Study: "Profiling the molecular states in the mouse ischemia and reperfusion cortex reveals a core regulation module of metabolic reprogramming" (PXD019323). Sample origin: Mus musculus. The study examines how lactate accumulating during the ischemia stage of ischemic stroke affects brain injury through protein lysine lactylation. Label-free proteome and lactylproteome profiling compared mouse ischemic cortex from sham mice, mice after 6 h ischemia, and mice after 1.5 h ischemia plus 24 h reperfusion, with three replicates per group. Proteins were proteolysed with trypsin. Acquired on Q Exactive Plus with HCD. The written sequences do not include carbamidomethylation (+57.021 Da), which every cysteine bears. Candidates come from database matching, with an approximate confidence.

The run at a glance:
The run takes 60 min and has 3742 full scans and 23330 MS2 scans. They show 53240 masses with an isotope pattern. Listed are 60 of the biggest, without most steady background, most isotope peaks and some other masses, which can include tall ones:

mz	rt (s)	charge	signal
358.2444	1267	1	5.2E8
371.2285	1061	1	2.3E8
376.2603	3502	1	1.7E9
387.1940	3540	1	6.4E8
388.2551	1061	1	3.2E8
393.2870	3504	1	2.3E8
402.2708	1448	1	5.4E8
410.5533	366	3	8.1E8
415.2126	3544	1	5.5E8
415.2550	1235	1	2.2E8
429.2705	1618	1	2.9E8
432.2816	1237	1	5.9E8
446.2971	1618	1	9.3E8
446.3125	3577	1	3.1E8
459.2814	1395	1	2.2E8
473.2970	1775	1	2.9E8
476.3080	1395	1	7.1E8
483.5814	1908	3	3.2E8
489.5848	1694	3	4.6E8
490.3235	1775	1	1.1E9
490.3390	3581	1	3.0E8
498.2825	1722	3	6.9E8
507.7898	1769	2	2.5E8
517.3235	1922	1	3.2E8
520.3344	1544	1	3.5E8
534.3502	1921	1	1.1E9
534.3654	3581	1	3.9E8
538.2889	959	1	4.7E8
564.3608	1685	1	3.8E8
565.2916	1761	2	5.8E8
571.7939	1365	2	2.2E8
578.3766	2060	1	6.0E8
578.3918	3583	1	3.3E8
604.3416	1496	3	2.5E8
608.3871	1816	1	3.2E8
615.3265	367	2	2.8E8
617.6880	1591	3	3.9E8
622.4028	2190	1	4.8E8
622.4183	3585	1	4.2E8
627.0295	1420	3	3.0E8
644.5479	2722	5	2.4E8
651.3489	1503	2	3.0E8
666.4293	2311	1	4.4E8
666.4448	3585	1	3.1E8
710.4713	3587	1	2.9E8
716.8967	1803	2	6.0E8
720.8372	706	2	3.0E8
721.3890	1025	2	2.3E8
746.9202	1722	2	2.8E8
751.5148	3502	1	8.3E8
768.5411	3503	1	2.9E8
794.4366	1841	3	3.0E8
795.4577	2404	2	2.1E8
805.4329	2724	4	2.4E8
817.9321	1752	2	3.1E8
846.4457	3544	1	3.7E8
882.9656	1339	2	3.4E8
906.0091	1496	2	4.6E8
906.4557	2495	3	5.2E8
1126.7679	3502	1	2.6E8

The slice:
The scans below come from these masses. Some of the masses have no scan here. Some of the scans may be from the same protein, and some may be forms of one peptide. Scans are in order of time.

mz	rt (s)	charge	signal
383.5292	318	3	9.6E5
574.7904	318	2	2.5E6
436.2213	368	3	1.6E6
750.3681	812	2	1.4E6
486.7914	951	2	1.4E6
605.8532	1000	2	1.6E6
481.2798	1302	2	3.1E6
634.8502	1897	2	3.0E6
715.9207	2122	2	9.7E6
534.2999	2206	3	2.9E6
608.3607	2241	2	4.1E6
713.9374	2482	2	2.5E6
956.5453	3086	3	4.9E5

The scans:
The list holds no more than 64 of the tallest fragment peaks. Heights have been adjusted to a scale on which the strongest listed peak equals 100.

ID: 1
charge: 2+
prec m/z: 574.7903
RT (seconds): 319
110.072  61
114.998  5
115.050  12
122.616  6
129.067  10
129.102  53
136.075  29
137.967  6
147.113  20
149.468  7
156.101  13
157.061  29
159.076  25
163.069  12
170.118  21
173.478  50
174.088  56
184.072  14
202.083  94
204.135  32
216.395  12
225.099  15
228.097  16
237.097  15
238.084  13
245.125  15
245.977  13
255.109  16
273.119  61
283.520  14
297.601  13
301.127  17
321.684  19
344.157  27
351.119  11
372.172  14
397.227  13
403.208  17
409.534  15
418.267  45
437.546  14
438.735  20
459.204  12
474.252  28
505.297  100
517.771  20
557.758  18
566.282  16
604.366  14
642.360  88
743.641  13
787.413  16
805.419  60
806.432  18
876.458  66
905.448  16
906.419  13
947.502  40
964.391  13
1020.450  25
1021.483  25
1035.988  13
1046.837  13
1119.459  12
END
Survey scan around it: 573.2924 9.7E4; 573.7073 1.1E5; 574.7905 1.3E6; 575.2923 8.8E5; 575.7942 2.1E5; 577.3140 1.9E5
Assignment: NSAAYHSK[+86.0368]GK, 0.90
Fragment matches: {"y1": 147.113, "y2": 204.135, "y3": 418.267, "y4": 505.297, "y5": 642.360, "y5++": 321.684, "y6": 805.419, "y6++": 403.208, "y7": 876.458, "y7++": 438.735, "y8": 947.502, "y8++": 474.252, "y9++": 517.771, "b2": 202.083, "b3": 273.119, "b4": 344.157, "y1-H2O": 129.102, "y6-H2O": 787.413, "b2-H2O": 184.072, "b3-H2O": 255.109, "a2": 174.088, "a3": 245.125, "parent-NH3++": 566.282, "internal-SA": 159.076, "internal-HS": 225.099, "immonium H": 110.072, "immonium Y": 136.075}

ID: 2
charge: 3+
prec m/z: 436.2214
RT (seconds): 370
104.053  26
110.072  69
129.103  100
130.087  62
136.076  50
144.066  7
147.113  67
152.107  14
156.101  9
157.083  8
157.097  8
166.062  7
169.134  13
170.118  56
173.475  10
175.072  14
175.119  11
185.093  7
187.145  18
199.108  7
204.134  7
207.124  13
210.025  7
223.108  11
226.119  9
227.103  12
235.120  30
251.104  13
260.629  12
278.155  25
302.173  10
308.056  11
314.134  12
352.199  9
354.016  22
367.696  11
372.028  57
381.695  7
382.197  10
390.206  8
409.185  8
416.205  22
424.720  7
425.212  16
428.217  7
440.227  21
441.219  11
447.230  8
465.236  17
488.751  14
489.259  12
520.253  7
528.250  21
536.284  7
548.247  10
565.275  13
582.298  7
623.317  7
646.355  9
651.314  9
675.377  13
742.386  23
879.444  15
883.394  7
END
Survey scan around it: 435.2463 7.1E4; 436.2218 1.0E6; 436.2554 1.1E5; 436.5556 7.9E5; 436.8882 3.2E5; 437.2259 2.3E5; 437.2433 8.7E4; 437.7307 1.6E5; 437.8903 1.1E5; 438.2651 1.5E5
Assignment: KDSPHK[+86.0368]SYMK, 0.90
Fragment matches: {"y1": 147.113, "y2": 278.155, "y3": 441.219, "y4": 528.250, "y5": 742.386, "y6": 879.444, "y6++": 440.227, "y7++": 488.751, "b4": 428.217, "b5": 565.275, "b6++": 390.206, "y1-H2O": 129.103, "y1-NH3": 130.087, "b2-H2O": 226.119, "b2-NH3": 227.103, "b3-NH3": 314.134, "b3-H2O++": 157.083, "b5-NH3": 548.247, "b6-NH3++": 381.695, "b7-H2O++": 424.720, "b7-NH3++": 425.212, "internal-SP-CO": 157.097, "internal-SP": 185.093, "internal-PH-CO": 207.124, "internal-SY-CO": 223.108, "internal-PH": 235.120, "internal-SY": 251.104, "internal-K[+86.0368]S": 302.173, "internal-HK[+86.0368]": 352.199, "internal-K[+86.0368]SY-H2O": 447.230, "internal-K[+86.0368]SY": 465.236, "internal-SPHK[+86.0368]": 536.284, "immonium M": 104.053, "immonium H": 110.072, "immonium Y": 136.076}

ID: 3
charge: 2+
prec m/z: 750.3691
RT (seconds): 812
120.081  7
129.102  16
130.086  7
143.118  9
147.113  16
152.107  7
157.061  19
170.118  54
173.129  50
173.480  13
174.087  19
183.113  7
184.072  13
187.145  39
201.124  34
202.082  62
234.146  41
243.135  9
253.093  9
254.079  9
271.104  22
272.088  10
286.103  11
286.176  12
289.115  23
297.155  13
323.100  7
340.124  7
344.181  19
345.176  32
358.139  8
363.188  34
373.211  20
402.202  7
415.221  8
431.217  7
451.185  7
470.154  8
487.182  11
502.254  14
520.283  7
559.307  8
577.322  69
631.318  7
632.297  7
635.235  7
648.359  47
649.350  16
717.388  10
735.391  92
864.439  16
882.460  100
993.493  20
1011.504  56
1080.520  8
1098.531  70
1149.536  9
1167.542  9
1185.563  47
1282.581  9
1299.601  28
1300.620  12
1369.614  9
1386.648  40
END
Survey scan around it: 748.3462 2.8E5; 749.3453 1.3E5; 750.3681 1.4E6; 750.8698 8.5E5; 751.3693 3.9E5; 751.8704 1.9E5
Assignment: ISNSSEFSAK[+86.0368]ESK, 0.90
Fragment matches: {"y1": 147.113, "y2": 234.146, "y3": 363.188, "y4": 577.322, "y5": 648.359, "y6": 735.391, "y7": 882.460, "y8": 1011.504, "y9": 1098.531, "y10": 1185.563, "y11": 1299.601, "y12": 1386.648, "b2": 201.124, "b4": 402.202, "y1-H2O": 129.102, "y1-NH3": 130.086, "y3-H2O": 345.176, "y4-H2O": 559.307, "y6-H2O": 717.388, "y7-H2O": 864.439, "y8-H2O": 993.493, "y9-H2O": 1080.520, "y10-H2O": 1167.542, "y11-NH3": 1282.581, "y12-NH3": 1369.614, "b2-H2O": 183.113, "b3-H2O": 297.155, "a2": 173.129, "internal-SN-CO": 174.087, "internal-SN-H2O": 184.072, "internal-SN": 202.082, "internal-SNS-H2O": 271.104, "internal-AK[+86.0368]": 286.176, "internal-SNS": 289.115, "internal-K[+86.0368]E": 344.181, "internal-SAK[+86.0368]": 373.211, "internal-AK[+86.0368]E": 415.221, "internal-K[+86.0368]ES": 431.217, "internal-SSEF": 451.185, "internal-SAK[+86.0368]E": 502.254, "immonium F": 120.081}

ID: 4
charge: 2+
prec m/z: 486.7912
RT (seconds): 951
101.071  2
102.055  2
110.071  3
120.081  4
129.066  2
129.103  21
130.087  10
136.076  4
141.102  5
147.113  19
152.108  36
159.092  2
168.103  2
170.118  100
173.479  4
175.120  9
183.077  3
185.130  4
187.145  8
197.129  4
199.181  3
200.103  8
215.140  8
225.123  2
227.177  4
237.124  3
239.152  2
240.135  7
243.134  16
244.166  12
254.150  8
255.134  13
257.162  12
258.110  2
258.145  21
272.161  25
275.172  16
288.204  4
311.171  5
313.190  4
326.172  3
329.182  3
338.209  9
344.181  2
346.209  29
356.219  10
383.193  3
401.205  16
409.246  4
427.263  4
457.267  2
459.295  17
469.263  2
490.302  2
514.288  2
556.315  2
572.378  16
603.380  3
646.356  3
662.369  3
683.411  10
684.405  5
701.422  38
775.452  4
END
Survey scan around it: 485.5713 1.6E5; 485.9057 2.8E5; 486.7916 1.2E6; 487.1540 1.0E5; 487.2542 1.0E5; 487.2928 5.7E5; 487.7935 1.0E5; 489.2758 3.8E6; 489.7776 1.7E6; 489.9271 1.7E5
Assignment: GK[+86.0368]ELLAQK, 0.90
Fragment matches: {"y1": 147.113, "y2": 275.172, "y3": 346.209, "y4": 459.295, "y5": 572.378, "y6": 701.422, "b2": 272.161, "b3": 401.205, "b4": 514.288, "y1-H2O": 129.103, "y1-NH3": 130.087, "y2-H2O": 257.162, "y2-NH3": 258.145, "y3-NH3": 329.182, "y6-H2O": 683.411, "b2-H2O": 254.150, "b2-NH3": 255.134, "b3-H2O": 383.193, "a2": 244.166, "internal-LA": 185.130, "internal-LL-CO": 199.181, "internal-AQ": 200.103, "internal-EL-CO": 215.140, "internal-EL-H2O": 225.123, "internal-LL": 227.177, "internal-EL": 243.134, "internal-LAQ": 313.190, "internal-K[+86.0368]E-H2O": 326.172, "internal-ELL-H2O": 338.209, "internal-K[+86.0368]E": 344.181, "internal-ELL": 356.219, "internal-K[+86.0368]EL": 457.267, "immonium Q": 101.071, "immonium E": 102.055}

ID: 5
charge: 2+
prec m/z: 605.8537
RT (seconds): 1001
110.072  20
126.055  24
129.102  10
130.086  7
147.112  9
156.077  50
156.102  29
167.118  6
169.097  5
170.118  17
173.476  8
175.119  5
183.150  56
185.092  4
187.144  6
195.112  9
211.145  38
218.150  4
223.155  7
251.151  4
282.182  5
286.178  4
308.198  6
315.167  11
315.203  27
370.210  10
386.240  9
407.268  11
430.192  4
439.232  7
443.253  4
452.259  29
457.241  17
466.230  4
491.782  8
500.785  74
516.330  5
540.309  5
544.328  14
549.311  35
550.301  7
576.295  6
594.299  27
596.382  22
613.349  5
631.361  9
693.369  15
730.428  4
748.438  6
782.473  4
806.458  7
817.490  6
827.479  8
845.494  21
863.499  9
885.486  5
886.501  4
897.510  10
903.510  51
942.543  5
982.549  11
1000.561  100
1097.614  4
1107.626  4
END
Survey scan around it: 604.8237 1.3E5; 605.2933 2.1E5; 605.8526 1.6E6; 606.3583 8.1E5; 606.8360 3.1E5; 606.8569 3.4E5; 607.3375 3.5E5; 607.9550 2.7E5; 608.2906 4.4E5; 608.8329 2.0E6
Assignment: IPPPLVHSK[+86.0368]H, 0.90
Fragment matches: {"y1": 156.077, "y2": 370.210, "y3": 457.241, "y4": 594.299, "y5": 693.369, "y6": 806.458, "y7": 903.510, "y7++": 452.259, "y8": 1000.561, "y8++": 500.785, "y9": 1097.614, "y9++": 549.311, "b2": 211.145, "b3": 308.198, "y3-H2O": 439.232, "y4-H2O": 576.295, "y7-H2O++": 443.253, "y8-H2O": 982.549, "y8-H2O++": 491.782, "y9-H2O++": 540.309, "a2": 183.150, "internal-PP-CO": 167.118, "internal-PP": 195.112, "internal-PPLV": 407.268, "internal-PPLVH": 544.328, "internal-PPLVHS": 631.361, "internal-PLVHSK[+86.0368]": 748.438, "immonium H": 110.072}

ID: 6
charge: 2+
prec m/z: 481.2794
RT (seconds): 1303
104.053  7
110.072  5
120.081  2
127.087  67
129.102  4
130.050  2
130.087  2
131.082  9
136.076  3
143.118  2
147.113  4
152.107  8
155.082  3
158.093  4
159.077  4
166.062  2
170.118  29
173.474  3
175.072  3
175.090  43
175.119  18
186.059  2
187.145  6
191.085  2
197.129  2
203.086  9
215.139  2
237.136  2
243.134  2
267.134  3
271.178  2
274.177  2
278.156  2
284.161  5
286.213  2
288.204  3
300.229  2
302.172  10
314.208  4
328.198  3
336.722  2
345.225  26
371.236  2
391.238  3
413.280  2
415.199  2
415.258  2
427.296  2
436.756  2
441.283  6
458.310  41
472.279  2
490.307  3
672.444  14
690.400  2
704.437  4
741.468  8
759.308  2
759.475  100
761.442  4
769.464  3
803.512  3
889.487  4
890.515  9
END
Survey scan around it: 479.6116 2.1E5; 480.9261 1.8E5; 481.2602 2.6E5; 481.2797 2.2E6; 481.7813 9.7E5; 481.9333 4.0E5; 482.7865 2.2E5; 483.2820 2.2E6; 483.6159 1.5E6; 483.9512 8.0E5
Assignment: AMSK[+86.0368]LGLR, 0.90
Fragment matches: {"y1": 175.119, "y2": 288.204, "y3": 345.225, "y4": 458.310, "y5": 672.444, "y5++": 336.722, "y6": 759.475, "y7": 890.515, "b2": 203.086, "y1-NH3": 158.093, "y2-NH3": 271.178, "y3-NH3": 328.198, "y4-NH3": 441.283, "y6-H2O": 741.468, "y6-H2O++": 371.236, "y7-H2O++": 436.756, "a2": 175.090, "parent-H2O++": 472.279, "internal-SK[+86.0368]-CO": 274.177, "internal-SK[+86.0368]-H2O": 284.161, "internal-SK[+86.0368]": 302.172, "internal-SK[+86.0368]L": 415.258, "immonium M": 104.053}

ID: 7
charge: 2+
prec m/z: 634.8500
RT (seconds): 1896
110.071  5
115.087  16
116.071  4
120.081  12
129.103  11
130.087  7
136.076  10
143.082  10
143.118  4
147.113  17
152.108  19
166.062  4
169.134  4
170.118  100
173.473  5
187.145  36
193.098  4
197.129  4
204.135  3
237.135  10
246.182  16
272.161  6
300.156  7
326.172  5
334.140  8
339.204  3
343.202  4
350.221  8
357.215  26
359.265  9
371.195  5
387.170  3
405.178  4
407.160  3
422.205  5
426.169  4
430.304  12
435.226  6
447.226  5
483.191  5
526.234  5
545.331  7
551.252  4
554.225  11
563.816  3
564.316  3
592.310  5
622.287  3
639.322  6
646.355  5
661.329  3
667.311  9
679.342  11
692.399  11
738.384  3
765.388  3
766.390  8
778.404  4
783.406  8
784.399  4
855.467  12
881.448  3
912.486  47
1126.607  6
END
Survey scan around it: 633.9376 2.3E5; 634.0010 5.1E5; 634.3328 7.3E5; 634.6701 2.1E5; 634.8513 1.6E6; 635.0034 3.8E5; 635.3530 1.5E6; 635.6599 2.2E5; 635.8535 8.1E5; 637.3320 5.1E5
Assignment: AAK[+86.0368]GYFDALVK, 0.90
Fragment matches: {"y1": 147.113, "y2": 246.182, "y3": 359.265, "y4": 430.304, "y5": 545.331, "y6": 692.399, "y7": 855.467, "y8": 912.486, "y9++": 563.816, "b2": 143.082, "b3": 357.215, "y1-H2O": 129.103, "y1-NH3": 130.087, "b3-H2O": 339.204, "a2": 115.087, "internal-DAL": 300.156, "internal-FDA": 334.140, "internal-AK[+86.0368]G": 343.202, "internal-YFD": 426.169, "internal-K[+86.0368]GY": 435.226, "internal-FDAL": 447.226, "internal-GYFD": 483.191, "immonium F": 120.081, "immonium Y": 136.076, "y9++ iso1": 564.316}

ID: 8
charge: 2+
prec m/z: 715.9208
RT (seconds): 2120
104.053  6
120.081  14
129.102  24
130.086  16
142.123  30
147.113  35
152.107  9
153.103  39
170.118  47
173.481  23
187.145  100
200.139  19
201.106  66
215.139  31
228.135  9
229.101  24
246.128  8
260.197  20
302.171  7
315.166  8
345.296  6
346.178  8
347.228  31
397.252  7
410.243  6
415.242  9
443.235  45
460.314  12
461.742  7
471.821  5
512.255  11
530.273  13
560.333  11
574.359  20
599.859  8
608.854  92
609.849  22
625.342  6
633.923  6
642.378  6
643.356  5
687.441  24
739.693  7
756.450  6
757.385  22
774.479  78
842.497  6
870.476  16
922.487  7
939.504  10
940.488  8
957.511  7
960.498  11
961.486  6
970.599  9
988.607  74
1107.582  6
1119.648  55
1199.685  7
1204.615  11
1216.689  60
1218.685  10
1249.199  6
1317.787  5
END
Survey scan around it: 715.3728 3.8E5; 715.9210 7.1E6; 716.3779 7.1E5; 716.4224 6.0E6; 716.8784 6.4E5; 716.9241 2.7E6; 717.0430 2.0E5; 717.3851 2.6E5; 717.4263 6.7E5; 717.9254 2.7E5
Assignment: ITPMK[+86.0368]SLNLSLK, 0.90
Fragment matches: {"y1": 147.113, "y2": 260.197, "y3": 347.228, "y4": 460.314, "y5": 574.359, "y6": 687.441, "y7": 774.479, "y8": 988.607, "y9": 1119.648, "y9++": 560.333, "y10": 1216.689, "y10++": 608.854, "b2": 215.139, "b4": 443.235, "y1-H2O": 129.102, "y1-NH3": 130.086, "y8-H2O": 970.599, "y10-NH3": 1199.685, "y10-H2O++": 599.859, "a2": 187.145, "internal-LN-CO": 200.139, "internal-PM-CO": 201.106, "internal-LN": 228.135, "internal-PM": 229.101, "internal-K[+86.0368]S": 302.171, "internal-SLN": 315.166, "internal-MK[+86.0368]": 346.178, "immonium M": 104.053}

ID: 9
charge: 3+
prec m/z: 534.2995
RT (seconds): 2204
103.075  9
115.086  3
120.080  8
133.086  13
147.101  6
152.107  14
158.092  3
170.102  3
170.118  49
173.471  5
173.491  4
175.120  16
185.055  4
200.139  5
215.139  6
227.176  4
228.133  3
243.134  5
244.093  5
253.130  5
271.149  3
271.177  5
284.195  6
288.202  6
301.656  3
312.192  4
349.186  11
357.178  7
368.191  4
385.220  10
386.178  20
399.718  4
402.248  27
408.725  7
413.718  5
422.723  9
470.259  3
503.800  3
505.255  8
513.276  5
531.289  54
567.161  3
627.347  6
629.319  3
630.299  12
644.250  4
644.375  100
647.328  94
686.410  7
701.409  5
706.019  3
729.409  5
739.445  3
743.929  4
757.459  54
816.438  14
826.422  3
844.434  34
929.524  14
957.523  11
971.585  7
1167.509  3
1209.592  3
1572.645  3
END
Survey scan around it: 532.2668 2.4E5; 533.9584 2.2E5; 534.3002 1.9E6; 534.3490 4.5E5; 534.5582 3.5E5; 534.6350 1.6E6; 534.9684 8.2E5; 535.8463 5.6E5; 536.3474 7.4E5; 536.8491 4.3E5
Assignment: DNRFPK[+86.0368]ILENLR, 0.90
Fragment matches: {"y1": 175.120, "y2": 288.202, "y3": 402.248, "y4": 531.289, "y5": 644.375, "y6": 757.459, "y7": 971.585, "y10++": 686.410, "b3": 386.178, "b5": 630.299, "b6": 844.434, "b6++": 422.723, "b7": 957.523, "y1-NH3": 158.092, "y2-NH3": 271.177, "y3-NH3": 385.220, "y4-H2O": 513.276, "y5-NH3": 627.347, "y6-H2O": 739.445, "b6-H2O": 826.422, "b6-H2O++": 413.718, "b7-H2O++": 470.259, "a6": 816.438, "a7": 929.524, "internal-NL-CO": 200.139, "internal-LE-CO": 215.139, "internal-IL": 227.176, "internal-NL": 228.133, "internal-LE": 243.134, "internal-EN": 244.093, "internal-PK[+86.0368]-CO": 284.195, "internal-PK[+86.0368]": 312.192, "internal-LEN": 357.178, "immonium F": 120.080}

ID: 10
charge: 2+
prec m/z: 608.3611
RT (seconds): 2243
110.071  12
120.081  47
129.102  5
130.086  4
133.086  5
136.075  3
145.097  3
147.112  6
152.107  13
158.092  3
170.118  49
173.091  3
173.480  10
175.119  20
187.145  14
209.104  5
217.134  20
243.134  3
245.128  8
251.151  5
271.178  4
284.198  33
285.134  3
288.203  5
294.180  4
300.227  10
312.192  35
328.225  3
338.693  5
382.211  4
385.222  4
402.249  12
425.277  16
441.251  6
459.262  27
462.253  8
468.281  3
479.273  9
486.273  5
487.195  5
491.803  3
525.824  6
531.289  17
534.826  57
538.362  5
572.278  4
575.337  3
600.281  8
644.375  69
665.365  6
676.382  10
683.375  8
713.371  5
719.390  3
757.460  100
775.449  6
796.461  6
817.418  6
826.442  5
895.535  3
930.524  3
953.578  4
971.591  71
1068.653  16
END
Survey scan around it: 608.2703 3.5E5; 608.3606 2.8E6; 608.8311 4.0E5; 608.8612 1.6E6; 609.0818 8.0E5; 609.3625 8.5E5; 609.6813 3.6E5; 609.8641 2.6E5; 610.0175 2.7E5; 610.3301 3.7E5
Relative to scan 9, the neutral mass is about 385.17 Da lighter. The peaks in common include that scan's y1, y2, y3, y4, y5, y6 and y7. Moved by the same mass: that scan's b5 to 245.128 (b2 here), b6 to 459.262 (b3 here).
Assignment: FPK[+86.0368]ILENLR, 0.90
Fragment matches: {"y1": 175.119, "y2": 288.203, "y3": 402.249, "y4": 531.289, "y5": 644.375, "y6": 757.460, "y7": 971.591, "y8": 1068.653, "y8++": 534.826, "b2": 245.128, "b3": 459.262, "y1-NH3": 158.092, "y2-NH3": 271.178, "y3-NH3": 385.222, "y7-H2O": 953.578, "y8-H2O++": 525.824, "b3-H2O": 441.251, "b6-H2O": 796.461, "a2": 217.134, "internal-LE": 243.134, "internal-PK[+86.0368]-CO": 284.198, "internal-K[+86.0368]I-CO": 300.227, "internal-PK[+86.0368]": 312.192, "internal-K[+86.0368]I": 328.225, "internal-PK[+86.0368]I": 425.277, "internal-PK[+86.0368]IL": 538.362, "immonium F": 120.081}

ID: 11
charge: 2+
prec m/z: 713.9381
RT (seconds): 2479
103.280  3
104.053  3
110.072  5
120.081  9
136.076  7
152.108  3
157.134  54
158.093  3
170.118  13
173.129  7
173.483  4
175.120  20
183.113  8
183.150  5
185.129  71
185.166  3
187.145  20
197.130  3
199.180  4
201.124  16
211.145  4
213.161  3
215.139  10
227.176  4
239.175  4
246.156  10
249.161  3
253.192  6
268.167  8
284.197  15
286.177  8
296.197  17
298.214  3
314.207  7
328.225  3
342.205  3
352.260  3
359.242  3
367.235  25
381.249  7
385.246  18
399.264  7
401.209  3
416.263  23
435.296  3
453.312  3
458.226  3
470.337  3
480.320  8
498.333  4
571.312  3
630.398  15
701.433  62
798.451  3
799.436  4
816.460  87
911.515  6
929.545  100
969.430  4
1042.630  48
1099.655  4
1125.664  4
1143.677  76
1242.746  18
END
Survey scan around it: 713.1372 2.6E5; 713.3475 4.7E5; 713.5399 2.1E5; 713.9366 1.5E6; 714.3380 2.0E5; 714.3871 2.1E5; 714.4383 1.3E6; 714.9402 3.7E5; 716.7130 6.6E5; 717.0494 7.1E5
Assignment: ALVTLLDAK[+86.0368]GLAR, 0.90
Fragment matches: {"y1": 175.120, "y2": 246.156, "y3": 359.242, "y4": 416.263, "y5": 630.398, "y6": 701.433, "y7": 816.460, "y8": 929.545, "y9": 1042.630, "y10": 1143.677, "y11": 1242.746, "b2": 185.129, "b3": 284.197, "b4": 385.246, "b5": 498.333, "y1-NH3": 158.093, "y7-H2O": 798.451, "y7-NH3": 799.436, "y10-H2O": 1125.664, "b4-H2O": 367.235, "b5-H2O": 480.320, "a2": 157.134, "a5": 470.337, "internal-VT-CO": 173.129, "internal-VT-H2O": 183.113, "internal-LV-CO": 185.166, "internal-TL-CO": 187.145, "internal-TL-H2O": 197.130, "internal-LL-CO": 199.180, "internal-VT": 201.124, "internal-LV": 213.161, "internal-TL": 215.139, "internal-LL": 227.176, "internal-AK[+86.0368]": 286.177, "internal-LVT-H2O": 296.197, "internal-LVT": 314.207, "internal-TLL": 328.225, "internal-LLD": 342.205, "internal-DAK[+86.0368]G": 458.226}

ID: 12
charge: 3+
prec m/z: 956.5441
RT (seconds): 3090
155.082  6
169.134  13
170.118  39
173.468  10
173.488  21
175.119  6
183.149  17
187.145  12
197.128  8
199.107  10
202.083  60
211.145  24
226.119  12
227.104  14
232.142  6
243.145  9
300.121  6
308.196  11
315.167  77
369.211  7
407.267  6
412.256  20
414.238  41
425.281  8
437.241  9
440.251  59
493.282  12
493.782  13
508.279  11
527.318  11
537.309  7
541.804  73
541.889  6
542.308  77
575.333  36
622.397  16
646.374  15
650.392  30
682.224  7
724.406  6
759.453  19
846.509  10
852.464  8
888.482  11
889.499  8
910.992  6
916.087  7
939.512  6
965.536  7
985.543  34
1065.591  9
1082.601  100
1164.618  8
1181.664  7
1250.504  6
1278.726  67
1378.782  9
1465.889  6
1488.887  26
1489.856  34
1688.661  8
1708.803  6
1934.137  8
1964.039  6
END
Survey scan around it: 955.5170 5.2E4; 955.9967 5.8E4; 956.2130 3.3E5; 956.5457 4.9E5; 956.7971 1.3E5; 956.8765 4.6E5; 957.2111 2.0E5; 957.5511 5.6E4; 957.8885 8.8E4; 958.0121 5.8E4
Assignment: SNLVISDPIPGAK[+86.0368]PLPVPPELAPFVGR as its M+1 isotope, 0.90
Fragment matches: {"y1": 175.119, "y2": 232.142, "y5": 575.333, "y6": 646.374, "y7": 759.453, "y8": 888.482, "y9": 985.543, "y9++": 493.282, "y10": 1082.601, "y10++": 541.804, "y11": 1181.664, "y12": 1278.726, "y14": 1488.887, "b2": 202.083, "b3": 315.167, "b4": 414.238, "b5": 527.318, "b9": 939.512, "b12": 1164.618, "b13": 1378.782, "y10-NH3": 1065.591, "internal-PG": 155.082, "internal-PV-CO": 169.134, "internal-PI-CO": 183.149, "internal-PV": 197.128, "internal-PE-CO": 199.107, "internal-PI": 211.145, "internal-PGA": 226.119, "internal-PE": 227.104, "internal-SDP": 300.121, "internal-PIP": 308.196, "internal-PLPV": 407.267, "internal-PPEL": 437.241, "internal-PGAK[+86.0368]": 440.251, "internal-PPELA": 508.279, "internal-PGAK[+86.0368]P": 537.309, "internal-PIPGAK[+86.0368]": 650.392, "y9++ iso1": 493.782, "y10++ iso1": 542.308}

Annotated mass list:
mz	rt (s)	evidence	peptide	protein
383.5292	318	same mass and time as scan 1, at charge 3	NSAAYHSK[+86.0368]GK	Baiap2
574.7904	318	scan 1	NSAAYHSK[+86.0368]GK	Baiap2
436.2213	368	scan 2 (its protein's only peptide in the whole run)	KDSPHK[+86.0368]SYMK	Apoo (rests on one peptide)
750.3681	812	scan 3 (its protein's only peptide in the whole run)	ISNSSEFSAK[+86.0368]ESK	Psd3 (rests on one peptide)
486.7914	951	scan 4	GK[+86.0368]ELLAQK	Baiap2
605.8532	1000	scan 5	IPPPLVHSK[+86.0368]H	Ckmt1
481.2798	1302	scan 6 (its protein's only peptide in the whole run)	AMSK[+86.0368]LGLR	Naca (or a close relative) (rests on one peptide)
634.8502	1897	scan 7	AAK[+86.0368]GYFDALVK	Baiap2
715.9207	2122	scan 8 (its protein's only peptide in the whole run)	ITPMK[+86.0368]SLNLSLK	Mtnd5 (rests on one peptide)
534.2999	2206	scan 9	DNRFPK[+86.0368]ILENLR	Ckmt1
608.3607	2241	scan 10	FPK[+86.0368]ILENLR	Ckmt1
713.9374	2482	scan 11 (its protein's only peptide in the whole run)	ALVTLLDAK[+86.0368]GLAR	Ppm1f (rests on one peptide)
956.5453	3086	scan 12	SNLVISDPIPGAK[+86.0368]PLPVPPELAPFVGR as its M+1 isotope	Baiap2

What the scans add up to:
- Scans 1, 4, 7 and 12: 4 peptides of BAR/IMD domain-containing adapter protein 2 (Baiap2, Q8BKX1). These scans cover residues 48-58, 207-222 and 264-290 of its 535 residues.
- Scans 5, 9 and 10: 3 peptides of Creatine kinase U-type, mitochondrial (Ckmt1, P30275). These scans cover residues 339-350 and 409-418 of its 418 residues.